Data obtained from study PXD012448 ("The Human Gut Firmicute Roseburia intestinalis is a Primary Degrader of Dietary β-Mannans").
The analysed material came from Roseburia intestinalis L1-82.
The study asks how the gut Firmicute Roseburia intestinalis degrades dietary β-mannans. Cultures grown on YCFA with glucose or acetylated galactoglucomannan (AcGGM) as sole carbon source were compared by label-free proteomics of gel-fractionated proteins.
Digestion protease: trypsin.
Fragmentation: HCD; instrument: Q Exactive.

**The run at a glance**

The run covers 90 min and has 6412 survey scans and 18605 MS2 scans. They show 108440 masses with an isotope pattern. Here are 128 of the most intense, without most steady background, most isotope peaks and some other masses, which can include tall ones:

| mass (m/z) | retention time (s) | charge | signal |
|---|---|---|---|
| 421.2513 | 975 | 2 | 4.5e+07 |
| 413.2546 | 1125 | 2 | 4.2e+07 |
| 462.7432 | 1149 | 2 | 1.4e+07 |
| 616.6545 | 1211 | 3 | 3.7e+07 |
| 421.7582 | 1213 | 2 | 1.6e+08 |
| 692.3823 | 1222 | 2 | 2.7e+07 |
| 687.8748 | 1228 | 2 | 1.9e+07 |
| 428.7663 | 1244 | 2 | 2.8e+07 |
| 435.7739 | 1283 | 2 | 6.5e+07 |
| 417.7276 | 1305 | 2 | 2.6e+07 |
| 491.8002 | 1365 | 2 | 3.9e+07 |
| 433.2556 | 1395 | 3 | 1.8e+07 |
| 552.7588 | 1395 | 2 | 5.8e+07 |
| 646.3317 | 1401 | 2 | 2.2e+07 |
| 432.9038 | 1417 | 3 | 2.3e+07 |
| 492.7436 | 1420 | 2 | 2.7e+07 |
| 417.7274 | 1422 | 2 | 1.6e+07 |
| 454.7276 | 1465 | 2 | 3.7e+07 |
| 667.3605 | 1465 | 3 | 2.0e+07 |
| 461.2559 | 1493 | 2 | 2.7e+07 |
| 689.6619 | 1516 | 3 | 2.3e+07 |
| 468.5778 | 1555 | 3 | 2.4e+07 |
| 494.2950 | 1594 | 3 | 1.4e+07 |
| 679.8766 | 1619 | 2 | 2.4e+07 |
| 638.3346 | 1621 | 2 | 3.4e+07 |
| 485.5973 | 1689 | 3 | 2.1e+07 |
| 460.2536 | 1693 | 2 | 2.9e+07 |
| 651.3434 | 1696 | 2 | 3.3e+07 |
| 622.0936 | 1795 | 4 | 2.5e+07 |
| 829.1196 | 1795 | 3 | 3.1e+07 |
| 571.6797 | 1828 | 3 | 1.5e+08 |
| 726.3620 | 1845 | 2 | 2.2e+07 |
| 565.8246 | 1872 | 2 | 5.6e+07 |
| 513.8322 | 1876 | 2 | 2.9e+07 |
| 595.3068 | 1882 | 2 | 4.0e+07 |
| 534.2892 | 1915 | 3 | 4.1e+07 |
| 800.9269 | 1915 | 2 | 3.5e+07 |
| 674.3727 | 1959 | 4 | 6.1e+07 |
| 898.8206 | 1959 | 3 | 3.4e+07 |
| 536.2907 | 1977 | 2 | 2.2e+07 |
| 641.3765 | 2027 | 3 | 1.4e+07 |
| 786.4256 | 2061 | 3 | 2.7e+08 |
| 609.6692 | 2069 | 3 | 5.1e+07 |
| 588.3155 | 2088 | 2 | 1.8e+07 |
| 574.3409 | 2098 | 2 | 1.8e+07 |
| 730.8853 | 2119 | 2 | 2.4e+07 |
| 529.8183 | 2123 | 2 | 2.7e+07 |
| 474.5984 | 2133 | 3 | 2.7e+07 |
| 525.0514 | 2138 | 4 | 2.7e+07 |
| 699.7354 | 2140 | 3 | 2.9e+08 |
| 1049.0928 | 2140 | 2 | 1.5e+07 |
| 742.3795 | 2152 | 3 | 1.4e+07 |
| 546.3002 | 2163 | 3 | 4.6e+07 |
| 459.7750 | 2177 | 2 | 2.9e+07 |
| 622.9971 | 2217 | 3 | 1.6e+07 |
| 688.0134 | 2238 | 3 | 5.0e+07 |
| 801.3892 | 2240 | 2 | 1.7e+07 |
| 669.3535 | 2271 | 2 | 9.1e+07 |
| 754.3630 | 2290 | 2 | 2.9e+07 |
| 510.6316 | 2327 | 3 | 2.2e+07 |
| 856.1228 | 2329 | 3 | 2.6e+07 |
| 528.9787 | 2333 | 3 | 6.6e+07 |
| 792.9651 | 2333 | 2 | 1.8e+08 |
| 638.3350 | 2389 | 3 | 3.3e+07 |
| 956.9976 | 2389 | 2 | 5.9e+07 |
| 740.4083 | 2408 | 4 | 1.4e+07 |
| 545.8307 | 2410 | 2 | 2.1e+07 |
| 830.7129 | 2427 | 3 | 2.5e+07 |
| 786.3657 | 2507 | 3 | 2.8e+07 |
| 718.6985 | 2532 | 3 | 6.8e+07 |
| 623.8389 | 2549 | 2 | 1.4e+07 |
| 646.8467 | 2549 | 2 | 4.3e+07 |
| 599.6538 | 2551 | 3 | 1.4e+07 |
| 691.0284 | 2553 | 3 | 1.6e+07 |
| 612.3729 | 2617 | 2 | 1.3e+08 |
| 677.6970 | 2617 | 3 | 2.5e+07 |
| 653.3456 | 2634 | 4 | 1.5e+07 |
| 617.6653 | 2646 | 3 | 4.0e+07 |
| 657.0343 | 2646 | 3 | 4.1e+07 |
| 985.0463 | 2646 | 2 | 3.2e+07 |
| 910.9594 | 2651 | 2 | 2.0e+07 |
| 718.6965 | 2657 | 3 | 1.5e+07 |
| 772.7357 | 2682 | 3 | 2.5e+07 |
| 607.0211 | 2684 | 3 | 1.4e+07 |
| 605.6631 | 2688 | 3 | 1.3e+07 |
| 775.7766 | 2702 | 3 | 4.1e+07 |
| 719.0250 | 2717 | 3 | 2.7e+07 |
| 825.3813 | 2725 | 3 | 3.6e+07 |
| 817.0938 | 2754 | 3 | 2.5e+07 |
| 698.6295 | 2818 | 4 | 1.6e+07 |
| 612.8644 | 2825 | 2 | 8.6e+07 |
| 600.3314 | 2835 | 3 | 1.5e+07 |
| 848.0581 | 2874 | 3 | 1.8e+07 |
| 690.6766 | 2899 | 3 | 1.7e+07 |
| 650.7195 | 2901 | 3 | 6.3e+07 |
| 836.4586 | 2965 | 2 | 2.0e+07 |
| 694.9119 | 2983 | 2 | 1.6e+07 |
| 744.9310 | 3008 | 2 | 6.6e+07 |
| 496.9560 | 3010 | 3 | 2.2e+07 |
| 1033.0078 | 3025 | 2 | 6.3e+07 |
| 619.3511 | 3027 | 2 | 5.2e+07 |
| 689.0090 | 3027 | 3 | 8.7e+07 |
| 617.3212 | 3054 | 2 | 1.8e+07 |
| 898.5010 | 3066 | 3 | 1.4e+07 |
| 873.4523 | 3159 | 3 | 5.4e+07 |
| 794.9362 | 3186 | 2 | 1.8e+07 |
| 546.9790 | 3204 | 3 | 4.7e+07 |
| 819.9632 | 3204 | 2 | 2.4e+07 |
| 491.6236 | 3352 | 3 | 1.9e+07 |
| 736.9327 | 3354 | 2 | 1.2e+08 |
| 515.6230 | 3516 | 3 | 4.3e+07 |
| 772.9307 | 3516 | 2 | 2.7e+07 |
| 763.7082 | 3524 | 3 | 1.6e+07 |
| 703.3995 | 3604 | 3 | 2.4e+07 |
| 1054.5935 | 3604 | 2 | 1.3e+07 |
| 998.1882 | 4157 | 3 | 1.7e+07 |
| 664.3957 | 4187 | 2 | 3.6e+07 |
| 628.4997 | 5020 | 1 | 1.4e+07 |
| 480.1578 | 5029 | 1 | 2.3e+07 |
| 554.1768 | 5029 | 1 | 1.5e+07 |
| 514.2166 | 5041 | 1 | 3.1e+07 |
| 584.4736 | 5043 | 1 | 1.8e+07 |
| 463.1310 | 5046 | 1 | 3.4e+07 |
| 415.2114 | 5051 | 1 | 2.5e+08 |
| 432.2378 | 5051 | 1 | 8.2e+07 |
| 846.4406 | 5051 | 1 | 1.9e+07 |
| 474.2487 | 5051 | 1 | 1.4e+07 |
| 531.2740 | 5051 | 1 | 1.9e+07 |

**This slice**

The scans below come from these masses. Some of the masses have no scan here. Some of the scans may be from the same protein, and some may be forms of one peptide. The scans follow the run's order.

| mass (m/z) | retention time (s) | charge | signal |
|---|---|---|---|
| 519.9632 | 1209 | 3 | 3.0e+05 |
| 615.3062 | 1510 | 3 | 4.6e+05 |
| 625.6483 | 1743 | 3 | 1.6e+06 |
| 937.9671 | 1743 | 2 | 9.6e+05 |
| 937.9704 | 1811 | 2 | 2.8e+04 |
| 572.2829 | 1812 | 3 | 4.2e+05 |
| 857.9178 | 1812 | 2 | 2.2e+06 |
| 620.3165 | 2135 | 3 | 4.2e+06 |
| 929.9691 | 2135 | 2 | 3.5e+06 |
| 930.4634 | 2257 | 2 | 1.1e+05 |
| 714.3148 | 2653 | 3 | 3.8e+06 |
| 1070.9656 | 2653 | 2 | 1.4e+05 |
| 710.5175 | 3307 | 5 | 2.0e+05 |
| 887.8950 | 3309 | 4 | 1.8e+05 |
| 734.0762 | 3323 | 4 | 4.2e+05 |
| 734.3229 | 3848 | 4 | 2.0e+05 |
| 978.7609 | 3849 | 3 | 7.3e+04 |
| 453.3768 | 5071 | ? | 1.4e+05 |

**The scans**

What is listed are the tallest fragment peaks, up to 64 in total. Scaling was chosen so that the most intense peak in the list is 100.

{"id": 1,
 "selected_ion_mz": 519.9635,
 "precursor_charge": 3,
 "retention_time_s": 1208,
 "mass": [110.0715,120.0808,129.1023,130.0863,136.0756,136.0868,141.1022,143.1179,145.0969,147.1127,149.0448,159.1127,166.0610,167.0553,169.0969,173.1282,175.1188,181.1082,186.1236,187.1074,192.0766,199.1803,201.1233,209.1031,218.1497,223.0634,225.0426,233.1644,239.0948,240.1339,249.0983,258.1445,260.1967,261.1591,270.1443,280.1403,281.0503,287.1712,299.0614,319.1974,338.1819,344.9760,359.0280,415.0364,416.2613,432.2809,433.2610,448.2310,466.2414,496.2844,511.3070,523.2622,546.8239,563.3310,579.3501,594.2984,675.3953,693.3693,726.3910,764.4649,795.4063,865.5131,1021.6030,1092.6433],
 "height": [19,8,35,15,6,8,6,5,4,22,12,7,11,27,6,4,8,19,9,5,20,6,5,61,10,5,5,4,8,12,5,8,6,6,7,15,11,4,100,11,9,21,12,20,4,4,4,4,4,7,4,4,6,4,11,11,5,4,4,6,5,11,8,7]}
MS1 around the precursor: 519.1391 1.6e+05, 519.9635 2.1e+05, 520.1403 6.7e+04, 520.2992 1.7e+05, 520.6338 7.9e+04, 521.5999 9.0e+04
Leading candidate: AHASVAGVTK(+57.02)FITAK, probability 0.90
Source protein: Phosphoglycerate kinase (pgk, C7GDN2)
Labelled peaks: 147.1127 = y1 | 218.1497 = y2 | 319.1974 = y3 | 432.2809 = y4 | 579.3501 = y5 | 764.4649 = y6 | 865.5131 = y7 | 433.2610 = y7++ | 1021.6030 = y9 | 511.3070 = y9++ | 1092.6433 = y10 | 546.8239 = y10++ | 675.3953 = y13++ | 496.2844 = y14+++ | 209.1031 = b2 | 280.1403 = b3 | 466.2414 = b5 | 594.2984 = b7 | 693.3693 = b8 | 129.1023 = y1-H2O | 130.0863 = y1-NH3 | 201.1233 = y2-NH3 | 448.2310 = b5-H2O | 338.1819 = b8-H2O++ | 181.1082 = a2 | 240.1339 = int ASV-H2O | 258.1445 = int ASV | 110.0715 = H immonium | 120.0808 = F immonium

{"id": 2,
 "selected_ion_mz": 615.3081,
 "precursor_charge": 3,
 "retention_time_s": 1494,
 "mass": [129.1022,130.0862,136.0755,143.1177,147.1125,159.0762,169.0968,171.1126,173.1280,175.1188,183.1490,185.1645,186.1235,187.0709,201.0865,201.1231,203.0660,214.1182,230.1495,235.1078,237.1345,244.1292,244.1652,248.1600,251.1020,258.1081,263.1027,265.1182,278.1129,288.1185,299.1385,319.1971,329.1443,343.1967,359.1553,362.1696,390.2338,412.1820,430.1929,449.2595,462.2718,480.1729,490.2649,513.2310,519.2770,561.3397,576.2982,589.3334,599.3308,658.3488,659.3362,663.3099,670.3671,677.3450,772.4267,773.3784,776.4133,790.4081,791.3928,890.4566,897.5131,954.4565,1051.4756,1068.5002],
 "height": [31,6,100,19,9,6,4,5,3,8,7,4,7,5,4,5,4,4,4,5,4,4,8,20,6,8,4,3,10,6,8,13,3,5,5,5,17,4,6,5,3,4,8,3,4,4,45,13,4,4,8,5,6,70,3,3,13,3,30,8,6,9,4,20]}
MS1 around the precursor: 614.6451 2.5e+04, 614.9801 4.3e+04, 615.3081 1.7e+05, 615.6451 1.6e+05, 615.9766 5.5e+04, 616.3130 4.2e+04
Leading candidate: KVN(+0.98)FVSDYNVTGEAATK, probability 0.98
Source protein: Phosphoglycerate kinase (pgk, C7GDN2)
Labelled peaks: 147.1125 = y1 | 248.1600 = y2 | 319.1971 = y3 | 390.2338 = y4 | 519.2770 = y5 | 576.2982 = y6 | 677.3450 = y7 | 776.4133 = y8 | 890.4566 = y9 | 343.1967 = b3 | 490.2649 = b4 | 589.3334 = b5 | 791.3928 = b7 | 954.4565 = b8 | 1068.5002 = b9 | 129.1022 = y1-H2O | 130.0862 = y1-NH3 | 230.1495 = y2-H2O | 658.3488 = b6-H2O | 659.3362 = b6-NH3 | 773.3784 = b7-H2O | 1051.4756 = b9-NH3 | 462.2718 = a4 | 561.3397 = a5 | 159.0762 = int TG | 173.1280 = int VT-CO | 186.1235 = int NV-CO | 187.0709 = int GE | 201.0865 = int EA | 201.1231 = int VT | 203.0660 = int SD | 214.1182 = int NV | 235.1078 = int N(+0.98)F-CO | 244.1292 = int AAT | 258.1081 = int GEA | 263.1027 = int N(+0.98)F | 278.1129 = int YN | 288.1185 = int TGE | 329.1443 = int GEAA | 359.1553 = int TGEA | 362.1696 = int VN(+0.98)F | 480.1729 = int SDYN | 136.0755 = Y immonium

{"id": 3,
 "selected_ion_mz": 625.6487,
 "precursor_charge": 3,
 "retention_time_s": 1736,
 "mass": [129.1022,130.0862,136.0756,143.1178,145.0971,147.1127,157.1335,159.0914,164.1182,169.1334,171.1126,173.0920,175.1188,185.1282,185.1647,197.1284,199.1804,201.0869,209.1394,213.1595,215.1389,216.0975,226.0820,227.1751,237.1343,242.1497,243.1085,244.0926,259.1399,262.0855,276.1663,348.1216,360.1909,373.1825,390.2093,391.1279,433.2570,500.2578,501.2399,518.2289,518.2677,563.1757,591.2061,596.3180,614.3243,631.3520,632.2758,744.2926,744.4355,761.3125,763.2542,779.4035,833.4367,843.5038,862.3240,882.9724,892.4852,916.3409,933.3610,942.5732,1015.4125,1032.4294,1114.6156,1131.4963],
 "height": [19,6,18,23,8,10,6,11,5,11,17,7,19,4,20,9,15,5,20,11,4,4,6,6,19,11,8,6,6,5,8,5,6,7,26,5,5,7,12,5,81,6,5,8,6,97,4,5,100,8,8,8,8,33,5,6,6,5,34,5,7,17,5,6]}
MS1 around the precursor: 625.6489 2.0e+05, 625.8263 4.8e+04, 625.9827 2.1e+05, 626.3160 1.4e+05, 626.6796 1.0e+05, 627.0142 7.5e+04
Leading candidate: AVAEM(+15.99)NEGDVVLLQNTR, probability 0.99
Source protein: Phosphoglycerate kinase (pgk, C7GDN2)
Labelled peaks: 175.1188 = y1 | 276.1663 = y2 | 390.2093 = y3 | 518.2677 = y4 | 631.3520 = y5 | 744.4355 = y6 | 843.5038 = y7 | 942.5732 = y8 | 1114.6156 = y10 | 171.1126 = b2 | 242.1497 = b3 | 518.2289 = b5 | 632.2758 = b6 | 761.3125 = b7 | 933.3610 = b9 | 1032.4294 = b10 | 1131.4963 = b11 | 259.1399 = y2-NH3 | 373.1825 = y3-NH3 | 500.2578 = y4-H2O | 501.2399 = y4-NH3 | 614.3243 = y5-NH3 | 744.2926 = b7-NH3 | 916.3409 = b9-NH3 | 143.1178 = a2 | 173.0920 = int AE-CO | 185.1647 = int VL-CO | 199.1804 = int LL-CO | 201.0869 = int AE | 213.1595 = int VL | 216.0975 = int NT | 226.0820 = int NE-H2O | 227.1751 = int LL | 243.1085 = int QN | 244.0926 = int NE | 262.0855 = int M(+15.99)N | 348.1216 = int AEM(+15.99) | 391.1279 = int EM(+15.99)N

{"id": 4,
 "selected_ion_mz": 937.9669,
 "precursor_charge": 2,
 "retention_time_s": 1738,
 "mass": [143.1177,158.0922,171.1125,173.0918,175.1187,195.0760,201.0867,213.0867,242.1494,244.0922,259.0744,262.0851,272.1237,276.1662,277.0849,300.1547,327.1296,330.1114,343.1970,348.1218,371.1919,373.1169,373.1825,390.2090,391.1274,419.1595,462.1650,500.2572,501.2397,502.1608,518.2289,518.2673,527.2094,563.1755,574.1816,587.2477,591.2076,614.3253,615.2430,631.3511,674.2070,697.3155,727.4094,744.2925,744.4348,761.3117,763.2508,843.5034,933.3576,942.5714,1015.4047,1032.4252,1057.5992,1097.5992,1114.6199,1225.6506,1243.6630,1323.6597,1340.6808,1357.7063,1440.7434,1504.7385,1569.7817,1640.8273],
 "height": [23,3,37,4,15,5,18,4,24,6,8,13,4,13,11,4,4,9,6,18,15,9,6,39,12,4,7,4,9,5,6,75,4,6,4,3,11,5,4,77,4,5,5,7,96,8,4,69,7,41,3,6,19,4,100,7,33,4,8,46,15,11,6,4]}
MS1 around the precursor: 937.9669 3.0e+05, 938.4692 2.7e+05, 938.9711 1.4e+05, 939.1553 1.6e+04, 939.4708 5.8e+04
Same neutral mass as scan 3, at another charge and at about the same time. Shared peaks include that scan's y2, y3, y4, y5, y6, y7, y8 and y10.
Leading candidate: AVAEM(+15.99)NEGDVVLLQNTR, probability 0.99
Source protein: Phosphoglycerate kinase (pgk, C7GDN2)
Labelled peaks: 175.1187 = y1 | 276.1662 = y2 | 390.2090 = y3 | 518.2673 = y4 | 631.3511 = y5 | 744.4348 = y6 | 843.5034 = y7 | 942.5714 = y8 | 1057.5992 = y9 | 1114.6199 = y10 | 1243.6630 = y11 | 1357.7063 = y12 | 1504.7385 = y13 | 171.1125 = b2 | 242.1494 = b3 | 371.1919 = b4 | 518.2289 = b5 | 761.3117 = b7 | 933.3576 = b9 | 1032.4252 = b10 | 158.0922 = y1-NH3 | 373.1825 = y3-NH3 | 500.2572 = y4-H2O | 501.2397 = y4-NH3 | 614.3253 = y5-NH3 | 727.4094 = y6-NH3 | 1097.5992 = y10-NH3 | 1225.6506 = y11-H2O | 1340.6808 = y12-NH3 | 1440.7434 = y13-CH4SO | 1569.7817 = y14-CH4SO | 1640.8273 = y15-CH4SO | 615.2430 = b6-NH3 | 697.3155 = b7-CH4SO | 744.2925 = b7-NH3 | 1015.4047 = b10-NH3 | 143.1177 = a2 | 343.1970 = a4 | 173.0918 = int AE-CO | 201.0867 = int AE | 244.0922 = int NE | 259.0744 = int EM(+15.99)-H2O | 262.0851 = int M(+15.99)N | 272.1237 = int GDV | 277.0849 = int EM(+15.99) | 300.1547 = int VAE | 330.1114 = int AEM(+15.99)-H2O | 348.1218 = int AEM(+15.99) | 373.1169 = int EM(+15.99)N-H2O | 391.1274 = int EM(+15.99)N | 462.1650 = int AEM(+15.99)N

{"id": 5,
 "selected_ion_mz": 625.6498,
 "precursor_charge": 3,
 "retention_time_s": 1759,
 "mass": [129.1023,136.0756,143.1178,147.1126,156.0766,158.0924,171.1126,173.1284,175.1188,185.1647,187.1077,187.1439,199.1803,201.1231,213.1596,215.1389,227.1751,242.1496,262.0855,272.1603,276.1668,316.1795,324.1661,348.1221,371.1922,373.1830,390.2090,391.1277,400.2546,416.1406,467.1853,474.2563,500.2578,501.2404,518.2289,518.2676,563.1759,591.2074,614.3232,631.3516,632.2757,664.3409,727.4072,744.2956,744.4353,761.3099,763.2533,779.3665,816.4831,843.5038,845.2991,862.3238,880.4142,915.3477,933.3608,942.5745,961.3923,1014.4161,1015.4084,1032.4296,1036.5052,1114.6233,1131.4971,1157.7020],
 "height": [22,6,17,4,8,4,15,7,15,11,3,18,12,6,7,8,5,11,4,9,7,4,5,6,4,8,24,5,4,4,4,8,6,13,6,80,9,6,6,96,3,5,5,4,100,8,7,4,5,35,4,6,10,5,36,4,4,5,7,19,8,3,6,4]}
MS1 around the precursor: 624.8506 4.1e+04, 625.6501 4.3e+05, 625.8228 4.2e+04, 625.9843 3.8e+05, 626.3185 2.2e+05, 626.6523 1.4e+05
The same precursor as scan 3 and at about the same time. Recurring here: scan 3's y2, y3, y4, y5, y6, y7, y8 and y10.
Leading candidate: AVAEM(+15.99)NEGDVVLLQNTR, probability 0.99
Source protein: Phosphoglycerate kinase (pgk, C7GDN2)
Labelled peaks: 175.1188 = y1 | 276.1668 = y2 | 390.2090 = y3 | 518.2676 = y4 | 631.3516 = y5 | 316.1795 = y5++ | 744.4353 = y6 | 843.5038 = y7 | 942.5745 = y8 | 1114.6233 = y10 | 171.1126 = b2 | 242.1496 = b3 | 371.1922 = b4 | 518.2289 = b5 | 632.2757 = b6 | 761.3099 = b7 | 933.3608 = b9 | 1032.4296 = b10 | 1131.4971 = b11 | 158.0924 = y1-NH3 | 373.1830 = y3-NH3 | 500.2578 = y4-H2O | 501.2404 = y4-NH3 | 614.3232 = y5-NH3 | 727.4072 = y6-NH3 | 915.3477 = b9-H2O | 1014.4161 = b10-H2O | 1015.4084 = b10-NH3 | 143.1178 = a2 | 185.1647 = int VL-CO | 199.1803 = int LL-CO | 213.1596 = int VL | 227.1751 = int LL | 262.0855 = int M(+15.99)N | 348.1221 = int AEM(+15.99) | 391.1277 = int EM(+15.99)N | 416.1406 = int NEGD

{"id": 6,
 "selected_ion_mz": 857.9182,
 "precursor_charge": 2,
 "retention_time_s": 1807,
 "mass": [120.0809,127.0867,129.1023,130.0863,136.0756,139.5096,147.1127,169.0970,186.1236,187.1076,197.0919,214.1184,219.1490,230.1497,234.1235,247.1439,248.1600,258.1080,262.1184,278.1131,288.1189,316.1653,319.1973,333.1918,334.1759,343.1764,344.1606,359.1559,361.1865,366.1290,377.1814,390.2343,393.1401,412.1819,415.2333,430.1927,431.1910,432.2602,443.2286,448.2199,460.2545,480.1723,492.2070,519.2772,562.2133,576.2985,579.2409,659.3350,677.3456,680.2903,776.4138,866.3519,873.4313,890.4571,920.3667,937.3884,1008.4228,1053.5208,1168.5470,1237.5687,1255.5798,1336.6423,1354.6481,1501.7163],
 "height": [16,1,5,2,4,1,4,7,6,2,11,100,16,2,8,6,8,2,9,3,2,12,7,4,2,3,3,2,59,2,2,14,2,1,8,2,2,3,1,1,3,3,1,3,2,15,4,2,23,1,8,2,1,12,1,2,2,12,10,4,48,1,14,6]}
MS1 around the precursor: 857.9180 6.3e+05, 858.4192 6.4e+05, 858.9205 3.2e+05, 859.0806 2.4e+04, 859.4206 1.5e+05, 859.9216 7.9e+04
Compared with scan 2, the neutral mass is about 129.08 Da lighter. Shared peaks include scan 2's y2, y3, y4, y5, y6, y7, y8 and y9. Moved by the same mass: that scan's b3 to 214.1184 (b2 here), b4 to 361.1865 (b3 here), b5 to 460.2545 (b4 here).
Leading candidate: VNFVSDYNVTGEAATK, probability 0.99
Source protein: Phosphoglycerate kinase (pgk, C7GDN2)
Labelled peaks: 147.1127 = y1 | 248.1600 = y2 | 319.1973 = y3 | 390.2343 = y4 | 519.2772 = y5 | 576.2985 = y6 | 677.3456 = y7 | 776.4138 = y8 | 890.4571 = y9 | 1053.5208 = y10 | 1168.5470 = y11 | 1255.5798 = y12 | 1354.6481 = y13 | 1501.7163 = y14 | 214.1184 = b2 | 361.1865 = b3 | 460.2545 = b4 | 129.1023 = y1-H2O | 130.0863 = y1-NH3 | 230.1497 = y2-H2O | 659.3350 = y7-H2O | 873.4313 = y9-NH3 | 1237.5687 = y12-H2O | 1336.6423 = y13-H2O | 197.0919 = b2-NH3 | 343.1764 = b3-H2O | 344.1606 = b3-NH3 | 443.2286 = b4-NH3 | 186.1236 = a2 | 333.1918 = a3 | 432.2602 = a4 | 169.0970 = int VS-H2O | 187.1076 = int VS | 219.1490 = int FV-CO | 234.1235 = int NF-CO | 247.1439 = int FV | 258.1080 = int GEA | 262.1184 = int NF | 278.1131 = int YN | 288.1189 = int TGE | 316.1653 = int FVS-H2O | 334.1759 = int FVS | 359.1559 = int TGEA | 366.1290 = int SDY | 377.1814 = int YNV | 393.1401 = int DYN | 448.2199 = int NFVS | 480.1723 = int SDYN | 492.2070 = int DYNV | 120.0809 = F immonium | 136.0756 = Y immonium

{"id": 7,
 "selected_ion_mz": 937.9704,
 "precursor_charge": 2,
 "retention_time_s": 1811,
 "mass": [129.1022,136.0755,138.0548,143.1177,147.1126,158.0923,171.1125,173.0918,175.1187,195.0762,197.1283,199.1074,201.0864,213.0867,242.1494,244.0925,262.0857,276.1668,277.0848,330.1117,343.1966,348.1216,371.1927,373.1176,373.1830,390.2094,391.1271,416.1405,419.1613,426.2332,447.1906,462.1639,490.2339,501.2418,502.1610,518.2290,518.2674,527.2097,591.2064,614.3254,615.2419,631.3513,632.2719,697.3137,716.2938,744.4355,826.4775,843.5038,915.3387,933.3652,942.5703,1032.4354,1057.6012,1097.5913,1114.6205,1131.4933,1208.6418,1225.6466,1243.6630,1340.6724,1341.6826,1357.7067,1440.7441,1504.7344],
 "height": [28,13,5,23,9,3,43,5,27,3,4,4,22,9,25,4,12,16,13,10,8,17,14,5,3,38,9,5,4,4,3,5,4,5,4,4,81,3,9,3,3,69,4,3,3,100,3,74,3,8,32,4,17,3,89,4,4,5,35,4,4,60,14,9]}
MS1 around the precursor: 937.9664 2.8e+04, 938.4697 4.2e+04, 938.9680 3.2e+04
The same neutral mass as scan 5, at another charge. Shared peaks include scan 5's y2, y3, y4, y5, y6, y7, y8 and y10.
Leading candidate: AVAEM(+15.99)NEGDVVLLQNTR, probability 0.99
Source protein: Phosphoglycerate kinase (pgk, C7GDN2)
Labelled peaks: 175.1187 = y1 | 276.1668 = y2 | 390.2094 = y3 | 518.2674 = y4 | 631.3513 = y5 | 744.4355 = y6 | 843.5038 = y7 | 942.5703 = y8 | 1057.6012 = y9 | 1114.6205 = y10 | 1243.6630 = y11 | 1357.7067 = y12 | 1504.7344 = y13 | 171.1125 = b2 | 242.1494 = b3 | 371.1927 = b4 | 518.2290 = b5 | 632.2719 = b6 | 933.3652 = b9 | 1032.4354 = b10 | 1131.4933 = b11 | 158.0923 = y1-NH3 | 373.1830 = y3-NH3 | 501.2418 = y4-NH3 | 614.3254 = y5-NH3 | 826.4775 = y7-NH3 | 1097.5913 = y10-NH3 | 1225.6466 = y11-H2O | 1340.6724 = y12-NH3 | 1440.7441 = y13-CH4SO | 615.2419 = b6-NH3 | 697.3137 = b7-CH4SO | 143.1177 = a2 | 343.1966 = a4 | 490.2339 = a5 | 173.0918 = int AE-CO | 201.0864 = int AE | 244.0925 = int NE | 262.0857 = int M(+15.99)N | 277.0848 = int EM(+15.99) | 330.1117 = int AEM(+15.99)-H2O | 348.1216 = int AEM(+15.99) | 373.1176 = int EM(+15.99)N-H2O | 391.1271 = int EM(+15.99)N | 416.1405 = int NEGD | 447.1906 = int VAEM(+15.99) | 462.1639 = int AEM(+15.99)N | 1341.6826 = y12-NH3 13C

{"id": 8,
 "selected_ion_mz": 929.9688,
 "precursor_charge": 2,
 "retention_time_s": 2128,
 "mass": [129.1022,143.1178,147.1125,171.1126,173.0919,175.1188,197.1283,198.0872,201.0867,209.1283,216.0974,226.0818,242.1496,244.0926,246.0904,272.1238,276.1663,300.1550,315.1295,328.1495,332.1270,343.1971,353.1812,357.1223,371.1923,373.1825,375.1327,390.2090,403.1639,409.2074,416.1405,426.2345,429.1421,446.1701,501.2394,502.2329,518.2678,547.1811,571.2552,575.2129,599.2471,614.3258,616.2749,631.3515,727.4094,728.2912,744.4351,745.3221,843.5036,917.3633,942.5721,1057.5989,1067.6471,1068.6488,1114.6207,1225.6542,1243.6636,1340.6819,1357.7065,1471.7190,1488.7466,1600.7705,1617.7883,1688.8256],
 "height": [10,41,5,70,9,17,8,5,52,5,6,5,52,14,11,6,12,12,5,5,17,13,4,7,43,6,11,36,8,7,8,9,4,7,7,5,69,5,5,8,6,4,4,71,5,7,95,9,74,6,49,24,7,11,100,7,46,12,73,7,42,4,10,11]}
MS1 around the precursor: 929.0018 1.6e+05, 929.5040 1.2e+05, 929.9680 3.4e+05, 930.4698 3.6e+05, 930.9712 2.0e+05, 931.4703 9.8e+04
Relative to scan 4, the neutral mass is about 16.00 Da lighter. Shared peaks include scan 4's y5, y6, y7, y8, y9, y10, y11 and y12. Shifted by that mass: scan 4's b5 to 502.2329, b7 to 745.3221, b9 to 917.3633, y13 to 1488.7466.
Leading candidate: AVAEMNEGDVVLLQNTR, probability 0.99
Source protein: Phosphoglycerate kinase (pgk, C7GDN2)
Labelled peaks: 175.1188 = y1 | 276.1663 = y2 | 390.2090 = y3 | 518.2678 = y4 | 631.3515 = y5 | 744.4351 = y6 | 843.5036 = y7 | 942.5721 = y8 | 1057.5989 = y9 | 1114.6207 = y10 | 1243.6636 = y11 | 1357.7065 = y12 | 1488.7466 = y13 | 1617.7883 = y14 | 1688.8256 = y15 | 171.1126 = b2 | 242.1496 = b3 | 371.1923 = b4 | 502.2329 = b5 | 616.2749 = b6 | 745.3221 = b7 | 917.3633 = b9 | 373.1825 = y3-NH3 | 501.2394 = y4-NH3 | 614.3258 = y5-NH3 | 727.4094 = y6-NH3 | 1225.6542 = y11-H2O | 1340.6819 = y12-NH3 | 1471.7190 = y13-NH3 | 1600.7705 = y14-NH3 | 353.1812 = b4-H2O | 599.2471 = b6-NH3 | 728.2912 = b7-NH3 | 143.1178 = a2 | 343.1971 = a4 | 173.0919 = int AE-CO | 198.0872 = int NT-H2O | 201.0867 = int AE | 216.0974 = int NT | 226.0818 = int NE-H2O | 244.0926 = int NE | 246.0904 = int MN | 272.1238 = int GDV | 300.1550 = int VAE | 332.1270 = int AEM | 357.1223 = int EMN-H2O | 375.1327 = int EMN | 416.1405 = int NEGD | 446.1701 = int AEMN

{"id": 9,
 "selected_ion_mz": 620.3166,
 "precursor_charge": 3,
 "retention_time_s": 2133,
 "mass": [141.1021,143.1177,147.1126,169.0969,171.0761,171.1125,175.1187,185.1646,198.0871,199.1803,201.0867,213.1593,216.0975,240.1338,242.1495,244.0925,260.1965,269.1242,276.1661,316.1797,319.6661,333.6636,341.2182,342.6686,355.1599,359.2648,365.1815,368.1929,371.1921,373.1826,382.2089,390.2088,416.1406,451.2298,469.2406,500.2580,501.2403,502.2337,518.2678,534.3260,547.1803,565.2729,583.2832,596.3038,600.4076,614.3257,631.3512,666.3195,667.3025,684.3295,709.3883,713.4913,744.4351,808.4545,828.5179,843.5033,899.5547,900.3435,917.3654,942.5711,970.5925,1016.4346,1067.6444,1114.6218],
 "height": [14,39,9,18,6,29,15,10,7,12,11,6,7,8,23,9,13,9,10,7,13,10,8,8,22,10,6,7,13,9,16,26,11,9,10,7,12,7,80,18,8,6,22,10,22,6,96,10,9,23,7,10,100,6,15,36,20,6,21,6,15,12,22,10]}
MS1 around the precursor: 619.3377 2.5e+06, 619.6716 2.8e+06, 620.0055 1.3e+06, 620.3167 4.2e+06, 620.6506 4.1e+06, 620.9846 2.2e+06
Same neutral mass as scan 8, at another charge and at about the same time. The peaks in common include that scan's y2, y3, y4, y5, y6, y7, y8 and y10.
Leading candidate: AVAEMNEGDVVLLQNTR, probability 0.99
Source protein: Phosphoglycerate kinase (pgk, C7GDN2)
Labelled peaks: 175.1187 = y1 | 276.1661 = y2 | 390.2088 = y3 | 518.2678 = y4 | 631.3512 = y5 | 316.1797 = y5++ | 744.4351 = y6 | 843.5033 = y7 | 942.5711 = y8 | 1114.6218 = y10 | 171.1125 = b2 | 242.1495 = b3 | 371.1921 = b4 | 502.2337 = b5 | 917.3654 = b9 | 1016.4346 = b10 | 373.1826 = y3-NH3 | 500.2580 = y4-H2O | 501.2403 = y4-NH3 | 614.3257 = y5-NH3 | 900.3435 = b9-NH3 | 143.1177 = a2 | 185.1646 = int VL-CO | 198.0871 = int NT-H2O | 201.0867 = int AE | 213.1593 = int VL | 216.0975 = int NT | 244.0925 = int NE | 416.1406 = int NEGD

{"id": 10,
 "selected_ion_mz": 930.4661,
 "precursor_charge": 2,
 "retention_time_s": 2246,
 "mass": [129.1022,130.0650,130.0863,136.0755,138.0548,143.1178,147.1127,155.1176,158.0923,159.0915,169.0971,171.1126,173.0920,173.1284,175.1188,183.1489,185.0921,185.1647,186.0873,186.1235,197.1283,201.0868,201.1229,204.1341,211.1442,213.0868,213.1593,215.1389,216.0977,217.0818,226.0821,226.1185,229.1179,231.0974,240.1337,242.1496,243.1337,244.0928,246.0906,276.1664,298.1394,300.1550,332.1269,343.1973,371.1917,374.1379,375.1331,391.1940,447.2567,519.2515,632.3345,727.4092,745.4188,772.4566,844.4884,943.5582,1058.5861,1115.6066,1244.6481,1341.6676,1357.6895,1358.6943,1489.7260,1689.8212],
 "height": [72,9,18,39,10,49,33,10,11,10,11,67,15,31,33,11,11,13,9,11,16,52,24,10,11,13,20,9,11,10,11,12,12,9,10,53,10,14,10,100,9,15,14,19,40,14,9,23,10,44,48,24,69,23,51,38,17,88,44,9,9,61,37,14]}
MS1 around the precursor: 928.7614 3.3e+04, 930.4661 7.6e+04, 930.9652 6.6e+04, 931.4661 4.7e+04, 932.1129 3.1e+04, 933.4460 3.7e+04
Against scan 9, the neutral mass is about 0.99 Da heavier. The peaks in common include that scan's b2, b3, b4, y1 and y2. Moved by the same mass: scan 9's y3 to 391.1940, y4 to 519.2515, y5 to 632.3345, y6 to 745.4188, y7 to 844.4884.
Leading candidate: AVAEMNEGDVVLLQN(+0.98)TR, probability 0.99
Source protein: Phosphoglycerate kinase (pgk, C7GDN2)
Labelled peaks: 175.1188 = y1 | 276.1664 = y2 | 391.1940 = y3 | 519.2515 = y4 | 632.3345 = y5 | 745.4188 = y6 | 844.4884 = y7 | 943.5582 = y8 | 1058.5861 = y9 | 1115.6066 = y10 | 1244.6481 = y11 | 1358.6943 = y12 | 1489.7260 = y13 | 1689.8212 = y15 | 171.1126 = b2 | 242.1496 = b3 | 371.1917 = b4 | 1341.6676 = b13 | 158.0923 = y1-NH3 | 727.4092 = y6-H2O | 143.1178 = a2 | 343.1973 = a4 | 173.0920 = int AE-CO | 185.1647 = int VL-CO | 201.0868 = int AE | 213.1593 = int VL | 216.0977 = int NE-CO | 217.0818 = int N(+0.98)T | 226.0821 = int NE-H2O | 244.0928 = int NE | 246.0906 = int MN | 300.1550 = int VAE | 332.1269 = int AEM | 375.1331 = int EMN

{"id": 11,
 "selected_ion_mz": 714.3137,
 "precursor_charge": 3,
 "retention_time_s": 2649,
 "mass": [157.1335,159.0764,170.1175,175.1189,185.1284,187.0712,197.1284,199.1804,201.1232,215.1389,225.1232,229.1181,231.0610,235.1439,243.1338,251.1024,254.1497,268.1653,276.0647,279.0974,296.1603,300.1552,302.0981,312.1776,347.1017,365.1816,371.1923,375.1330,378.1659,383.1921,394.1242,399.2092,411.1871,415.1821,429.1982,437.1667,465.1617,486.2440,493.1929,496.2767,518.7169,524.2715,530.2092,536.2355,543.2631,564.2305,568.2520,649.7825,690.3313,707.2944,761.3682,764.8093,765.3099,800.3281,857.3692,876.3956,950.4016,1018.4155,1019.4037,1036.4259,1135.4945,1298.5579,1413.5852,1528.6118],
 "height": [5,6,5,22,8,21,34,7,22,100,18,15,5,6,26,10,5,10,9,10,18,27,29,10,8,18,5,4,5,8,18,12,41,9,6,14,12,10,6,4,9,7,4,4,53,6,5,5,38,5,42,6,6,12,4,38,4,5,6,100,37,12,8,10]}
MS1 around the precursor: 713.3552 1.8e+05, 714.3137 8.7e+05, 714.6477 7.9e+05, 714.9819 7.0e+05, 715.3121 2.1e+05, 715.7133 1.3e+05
Leading candidate: ELADLADDYVC(+57.02)DAFGSSHR, probability 0.99
Source protein: Phosphoglycerate kinase (pgk, C7GDN2)
Labelled peaks: 175.1189 = y1 | 312.1776 = y2 | 399.2092 = y3 | 486.2440 = y4 | 543.2631 = y5 | 690.3313 = y6 | 761.3682 = y7 | 876.3956 = y8 | 1036.4259 = y9 | 518.7169 = y9++ | 1135.4945 = y10 | 568.2520 = y10++ | 1298.5579 = y11 | 649.7825 = y11++ | 1413.5852 = y12 | 707.2944 = y12++ | 1528.6118 = y13 | 764.8093 = y13++ | 800.3281 = y14++ | 243.1338 = b2 | 429.1982 = b4 | 1018.4155 = y9-H2O | 1019.4037 = y9-NH3 | 225.1232 = b2-H2O | 296.1603 = b3-H2O | 411.1871 = b4-H2O | 524.2715 = b5-H2O | 215.1389 = a2 | 157.1335 = int LA-CO | 159.0764 = int AD-CO | 185.1284 = int LA | 187.0712 = int AD | 201.1232 = int DL-CO | 229.1181 = int DL | 231.0610 = int DD | 251.1024 = int DY-CO | 276.0647 = int C(+57.02)D | 279.0974 = int DY | 300.1552 = int LAD | 302.0981 = int ADD | 347.1017 = int C(+57.02)DA | 371.1923 = int ADLA | 375.1330 = int VC(+57.02)D | 378.1659 = int DYV | 394.1242 = int DDY | 415.1821 = int DLAD | 465.1617 = int ADDY | 493.1929 = int DDYV | 765.3099 = y13++ 13C

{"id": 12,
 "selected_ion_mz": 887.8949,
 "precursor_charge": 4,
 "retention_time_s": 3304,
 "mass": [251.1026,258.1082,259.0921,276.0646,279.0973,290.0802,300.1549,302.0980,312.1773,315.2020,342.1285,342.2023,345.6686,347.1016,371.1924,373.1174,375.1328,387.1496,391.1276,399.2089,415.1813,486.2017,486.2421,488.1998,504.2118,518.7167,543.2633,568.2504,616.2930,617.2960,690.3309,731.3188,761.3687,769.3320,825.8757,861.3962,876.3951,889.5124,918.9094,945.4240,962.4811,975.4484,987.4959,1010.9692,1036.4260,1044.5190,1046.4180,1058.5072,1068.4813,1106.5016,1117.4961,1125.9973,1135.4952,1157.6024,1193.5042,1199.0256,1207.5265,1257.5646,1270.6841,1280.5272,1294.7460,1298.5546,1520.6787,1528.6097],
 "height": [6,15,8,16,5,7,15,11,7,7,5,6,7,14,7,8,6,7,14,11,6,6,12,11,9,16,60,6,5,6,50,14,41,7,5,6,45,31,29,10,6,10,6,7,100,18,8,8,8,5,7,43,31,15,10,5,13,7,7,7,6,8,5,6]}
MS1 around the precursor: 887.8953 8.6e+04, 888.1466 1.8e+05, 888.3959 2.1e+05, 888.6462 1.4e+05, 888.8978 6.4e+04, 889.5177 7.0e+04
Relative to scan 11, the neutral mass is about 1407.63 Da heavier. Shared peaks include scan 11's y7, y8, y9, y9++, y10, y10++, y11 and y13.
Leading candidate: GAEETKN(+0.98)GEEFSKELADLADDYVC(+57.02)DAFGSSHR, probability 0.98
Source protein: Phosphoglycerate kinase (pgk, C7GDN2)
Labelled peaks: 312.1773 = y2 | 399.2089 = y3 | 486.2421 = y4 | 543.2633 = y5 | 690.3309 = y6 | 345.6686 = y6++ | 761.3687 = y7 | 876.3951 = y8 | 1036.4260 = y9 | 518.7167 = y9++ | 1135.4952 = y10 | 568.2504 = y10++ | 1298.5546 = y11 | 1528.6097 = y13 | 258.1082 = b3 | 387.1496 = b4 | 488.1998 = b5 | 616.2930 = b6 | 731.3188 = b7 | 1046.4180 = b10 | 1193.5042 = b11 | 1280.5272 = b12 | 769.3320 = b14++ | 825.8757 = b15++ | 861.3962 = b16++ | 918.9094 = b17++ | 975.4484 = b18++ | 1010.9692 = b19++ | 1068.4813 = b20++ | 1125.9973 = b21++ | 1207.5265 = b22++ | 1199.0256 = b22-NH3++ | 251.1026 = int DY-CO | 259.0921 = int EE | 276.0646 = int C(+57.02)D | 279.0973 = int DY | 300.1549 = int LAD | 302.0980 = int N(+0.98)GE | 347.1016 = int C(+57.02)DA | 371.1924 = int ADLA | 375.1328 = int VC(+57.02)D | 415.1813 = int DLAD

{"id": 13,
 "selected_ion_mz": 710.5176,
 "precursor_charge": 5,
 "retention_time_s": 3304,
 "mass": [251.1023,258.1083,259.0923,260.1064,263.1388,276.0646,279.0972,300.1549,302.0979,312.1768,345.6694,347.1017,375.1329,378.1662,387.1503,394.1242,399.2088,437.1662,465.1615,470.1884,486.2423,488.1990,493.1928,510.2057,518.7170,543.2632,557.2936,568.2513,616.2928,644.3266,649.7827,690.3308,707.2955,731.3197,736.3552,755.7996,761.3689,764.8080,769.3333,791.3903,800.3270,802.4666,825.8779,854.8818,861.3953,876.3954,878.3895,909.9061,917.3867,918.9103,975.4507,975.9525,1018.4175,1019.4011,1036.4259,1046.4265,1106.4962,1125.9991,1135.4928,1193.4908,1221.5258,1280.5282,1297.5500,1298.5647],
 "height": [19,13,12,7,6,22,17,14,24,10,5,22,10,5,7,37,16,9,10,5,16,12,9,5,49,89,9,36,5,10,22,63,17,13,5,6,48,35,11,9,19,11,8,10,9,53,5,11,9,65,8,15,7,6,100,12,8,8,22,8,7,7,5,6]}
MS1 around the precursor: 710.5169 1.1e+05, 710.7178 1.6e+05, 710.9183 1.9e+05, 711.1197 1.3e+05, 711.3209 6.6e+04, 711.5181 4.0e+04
Same neutral mass as scan 12, at another charge and at about the same time. Recurring here: that scan's y6++, y7, y8, y9, y9++, y10, y10++ and y11.
Leading candidate: GAEETKN(+0.98)GEEFSKELADLADDYVC(+57.02)DAFGSSHR, probability 0.99
Source protein: Phosphoglycerate kinase (pgk, C7GDN2)
Labelled peaks: 312.1768 = y2 | 399.2088 = y3 | 486.2423 = y4 | 543.2632 = y5 | 690.3308 = y6 | 345.6694 = y6++ | 761.3689 = y7 | 876.3954 = y8 | 1036.4259 = y9 | 518.7170 = y9++ | 1135.4928 = y10 | 568.2513 = y10++ | 1298.5647 = y11 | 649.7827 = y11++ | 707.2955 = y12++ | 764.8080 = y13++ | 510.2057 = y13+++ | 800.3270 = y14++ | 258.1083 = b3 | 387.1503 = b4 | 488.1990 = b5 | 616.2928 = b6 | 731.3197 = b7 | 917.3867 = b9 | 1046.4265 = b10 | 1193.4908 = b11 | 1280.5282 = b12 | 769.3333 = b14++ | 825.8779 = b15++ | 861.3953 = b16++ | 918.9103 = b17++ | 975.4507 = b18++ | 1125.9991 = b21++ | 1018.4175 = y9-H2O | 1019.4011 = y9-NH3 | 755.7996 = y13-H2O++ | 470.1884 = b5-H2O | 909.9061 = b17-H2O++ | 251.1023 = int DY-CO | 259.0923 = int EE | 260.1064 = int VC(+57.02) | 263.1388 = int YV | 276.0646 = int C(+57.02)D | 279.0972 = int DY | 300.1549 = int LAD | 302.0979 = int N(+0.98)GE | 347.1017 = int C(+57.02)DA | 375.1329 = int VC(+57.02)D | 378.1662 = int DYV | 394.1242 = int DDY | 465.1615 = int ADDY | 493.1928 = int EEFS | 975.9525 = b18++ 13C

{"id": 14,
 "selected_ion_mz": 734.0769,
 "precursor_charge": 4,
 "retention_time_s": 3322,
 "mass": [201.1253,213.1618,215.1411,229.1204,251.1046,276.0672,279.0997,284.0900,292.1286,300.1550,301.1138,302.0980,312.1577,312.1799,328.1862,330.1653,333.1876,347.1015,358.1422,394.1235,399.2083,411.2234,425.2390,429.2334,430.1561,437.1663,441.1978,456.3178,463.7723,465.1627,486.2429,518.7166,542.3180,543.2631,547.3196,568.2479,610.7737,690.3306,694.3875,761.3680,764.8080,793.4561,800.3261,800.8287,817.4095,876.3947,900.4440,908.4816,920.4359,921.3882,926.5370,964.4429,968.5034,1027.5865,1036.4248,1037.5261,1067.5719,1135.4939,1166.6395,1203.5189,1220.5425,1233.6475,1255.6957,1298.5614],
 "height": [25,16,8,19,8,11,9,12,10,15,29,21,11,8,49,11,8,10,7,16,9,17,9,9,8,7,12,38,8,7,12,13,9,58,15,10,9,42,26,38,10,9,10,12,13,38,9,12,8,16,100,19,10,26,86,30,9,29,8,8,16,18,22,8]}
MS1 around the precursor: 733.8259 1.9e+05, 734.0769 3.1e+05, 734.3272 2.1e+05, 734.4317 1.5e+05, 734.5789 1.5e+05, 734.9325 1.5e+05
Leading candidate: NGEEFSKELADLADDYVC(+57.02)DAFGSSHR as its M+1 isotope, probability 0.99
Source protein: Phosphoglycerate kinase (pgk, C7GDN2)
Labelled peaks: 312.1799 = y2 | 399.2083 = y3 | 486.2429 = y4 | 543.2631 = y5 | 690.3306 = y6 | 761.3680 = y7 | 876.3947 = y8 | 1036.4248 = y9 | 518.7166 = y9++ | 1135.4939 = y10 | 568.2479 = y10++ | 1298.5614 = y11 | 764.8080 = y13++ | 800.3261 = y14++ | 301.1138 = b3 | 430.1561 = b4 | 921.3882 = b8 | 1220.5425 = b11 | 610.7737 = b11++ | 284.0900 = b3-NH3 | 1203.5189 = b11-NH3 | 292.1286 = int FGS | 300.1550 = int LAD | 302.0980 = int ADD | 347.1015 = int C(+57.02)DA | 394.1235 = int DDY | 465.1627 = int ADDY | 800.8287 = y14++ 13C

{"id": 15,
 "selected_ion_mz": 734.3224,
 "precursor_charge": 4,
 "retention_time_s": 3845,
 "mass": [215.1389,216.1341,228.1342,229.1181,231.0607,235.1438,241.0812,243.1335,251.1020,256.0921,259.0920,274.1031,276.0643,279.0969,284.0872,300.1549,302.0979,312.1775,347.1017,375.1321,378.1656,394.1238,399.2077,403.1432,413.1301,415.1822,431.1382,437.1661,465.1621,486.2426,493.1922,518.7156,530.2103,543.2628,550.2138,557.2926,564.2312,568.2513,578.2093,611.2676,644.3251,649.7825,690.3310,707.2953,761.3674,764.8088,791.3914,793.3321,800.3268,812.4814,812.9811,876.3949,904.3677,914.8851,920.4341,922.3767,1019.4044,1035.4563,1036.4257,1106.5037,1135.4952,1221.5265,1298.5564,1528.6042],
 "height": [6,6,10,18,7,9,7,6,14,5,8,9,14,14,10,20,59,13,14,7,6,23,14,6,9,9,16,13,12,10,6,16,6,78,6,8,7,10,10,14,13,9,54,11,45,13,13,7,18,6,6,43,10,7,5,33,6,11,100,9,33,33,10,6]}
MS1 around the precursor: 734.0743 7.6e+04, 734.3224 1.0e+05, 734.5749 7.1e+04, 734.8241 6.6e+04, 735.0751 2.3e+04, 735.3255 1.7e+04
Leading candidate: N(+0.98)GEEFSKELADLADDYVC(+57.02)DAFGSSHR as its M+1 isotope, probability 0.90
Source protein: Phosphoglycerate kinase (pgk, C7GDN2)
Labelled peaks: 312.1775 = y2 | 399.2077 = y3 | 486.2426 = y4 | 543.2628 = y5 | 690.3310 = y6 | 761.3674 = y7 | 876.3949 = y8 | 1036.4257 = y9 | 518.7156 = y9++ | 1135.4952 = y10 | 568.2513 = y10++ | 1298.5564 = y11 | 649.7825 = y11++ | 707.2953 = y12++ | 1528.6042 = y13 | 764.8088 = y13++ | 800.3268 = y14++ | 302.0979 = b3 | 431.1382 = b4 | 578.2093 = b5 | 793.3321 = b7 | 922.3767 = b8 | 1035.4563 = b9 | 1106.5037 = b10 | 1221.5265 = b11 | 611.2676 = b11++ | 1019.4044 = y9-NH3 | 284.0872 = b3-H2O | 413.1301 = b4-H2O | 904.3677 = b8-H2O | 274.1031 = a3 | 403.1432 = a4 | 550.2138 = a5 | 215.1389 = int EL-CO | 216.1341 = int SK | 229.1181 = int DL | 231.0607 = int DD | 241.0812 = int EE-H2O | 243.1335 = int EL | 251.1020 = int DY-CO | 259.0920 = int EE | 276.0643 = int C(+57.02)D | 279.0969 = int DY | 300.1549 = int LAD | 347.1017 = int C(+57.02)DA | 375.1321 = int VC(+57.02)D | 378.1656 = int DYV | 394.1238 = int DDY | 415.1822 = int DLAD | 465.1621 = int ADDY | 493.1922 = int EEFS

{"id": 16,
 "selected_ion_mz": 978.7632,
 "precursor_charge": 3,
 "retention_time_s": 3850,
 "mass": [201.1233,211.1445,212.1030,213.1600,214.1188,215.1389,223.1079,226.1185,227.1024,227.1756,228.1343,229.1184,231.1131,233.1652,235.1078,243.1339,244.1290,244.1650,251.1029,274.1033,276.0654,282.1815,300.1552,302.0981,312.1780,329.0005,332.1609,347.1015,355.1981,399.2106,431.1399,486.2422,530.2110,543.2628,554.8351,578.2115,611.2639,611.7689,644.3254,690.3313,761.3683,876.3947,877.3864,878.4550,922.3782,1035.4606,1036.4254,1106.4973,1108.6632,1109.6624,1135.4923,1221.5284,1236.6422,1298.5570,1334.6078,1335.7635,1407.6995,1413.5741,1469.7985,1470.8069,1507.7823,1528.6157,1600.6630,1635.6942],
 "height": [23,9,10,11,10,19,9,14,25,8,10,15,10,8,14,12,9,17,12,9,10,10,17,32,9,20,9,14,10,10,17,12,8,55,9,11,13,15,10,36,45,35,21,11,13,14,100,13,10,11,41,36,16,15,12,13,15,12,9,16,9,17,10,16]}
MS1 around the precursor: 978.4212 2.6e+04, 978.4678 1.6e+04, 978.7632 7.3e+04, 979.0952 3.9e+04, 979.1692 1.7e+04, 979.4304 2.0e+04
Leading candidate: N(+0.98)GEEFSKELADLADDYVC(+57.02)DAFGSSHR as its M+1 isotope, probability 0.90
Source protein: Phosphoglycerate kinase (pgk, C7GDN2)
Labelled peaks: 312.1780 = y2 | 399.2106 = y3 | 486.2422 = y4 | 543.2628 = y5 | 690.3313 = y6 | 761.3683 = y7 | 876.3947 = y8 | 1036.4254 = y9 | 1135.4923 = y10 | 1298.5570 = y11 | 1413.5741 = y12 | 1528.6157 = y13 | 302.0981 = b3 | 431.1399 = b4 | 578.2115 = b5 | 922.3782 = b8 | 1035.4606 = b9 | 1106.4973 = b10 | 1221.5284 = b11 | 611.2639 = b11++ | 1334.6078 = b12 | 1635.6942 = b15 | 235.1078 = y4-NH3++ | 274.1033 = a3 | 201.1233 = int DL-CO | 215.1389 = int EL-CO | 229.1184 = int DL | 243.1339 = int EL | 276.0654 = int C(+57.02)D | 300.1552 = int LAD | 347.1015 = int C(+57.02)DA | 611.7689 = b11++ 13C

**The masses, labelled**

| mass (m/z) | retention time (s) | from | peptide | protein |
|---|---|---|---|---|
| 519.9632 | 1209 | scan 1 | AHASVAGVTK(+57.02)FITAK | pgk |
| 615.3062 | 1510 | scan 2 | KVN(+0.98)FVSDYNVTGEAATK | pgk |
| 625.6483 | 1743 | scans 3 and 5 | AVAEM(+15.99)NEGDVVLLQNTR | pgk |
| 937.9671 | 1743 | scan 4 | AVAEM(+15.99)NEGDVVLLQNTR | pgk |
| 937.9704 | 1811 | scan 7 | AVAEM(+15.99)NEGDVVLLQNTR | pgk |
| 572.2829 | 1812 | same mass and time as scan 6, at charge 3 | VNFVSDYNVTGEAATK | pgk |
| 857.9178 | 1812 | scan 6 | VNFVSDYNVTGEAATK | pgk |
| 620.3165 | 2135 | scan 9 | AVAEMNEGDVVLLQNTR | pgk |
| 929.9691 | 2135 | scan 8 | AVAEMNEGDVVLLQNTR | pgk |
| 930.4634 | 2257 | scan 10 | AVAEMNEGDVVLLQN(+0.98)TR | pgk |
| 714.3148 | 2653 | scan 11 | ELADLADDYVC(+57.02)DAFGSSHR | pgk |
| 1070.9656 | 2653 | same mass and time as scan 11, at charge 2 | ELADLADDYVC(+57.02)DAFGSSHR | pgk |
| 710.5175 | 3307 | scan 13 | GAEETKN(+0.98)GEEFSKELADLADDYVC(+57.02)DAFGSSHR | pgk |
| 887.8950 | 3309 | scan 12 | GAEETKN(+0.98)GEEFSKELADLADDYVC(+57.02)DAFGSSHR | pgk |
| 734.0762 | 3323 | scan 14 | NGEEFSKELADLADDYVC(+57.02)DAFGSSHR as its M+1 isotope | pgk |
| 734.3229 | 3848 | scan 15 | N(+0.98)GEEFSKELADLADDYVC(+57.02)DAFGSSHR as its M+1 isotope | pgk |
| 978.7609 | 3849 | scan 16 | N(+0.98)GEEFSKELADLADDYVC(+57.02)DAFGSSHR as its M+1 isotope | pgk |
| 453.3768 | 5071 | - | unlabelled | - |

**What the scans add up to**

- Scans 1, 2, 3, 4, 5, 6, 7, 8, 9, 10, 11, 12, 13, 14, 15 and 16: 7 peptides of Phosphoglycerate kinase (pgk, C7GDN2). These scans cover residues 89-122 and 125-171 of its 407 residues.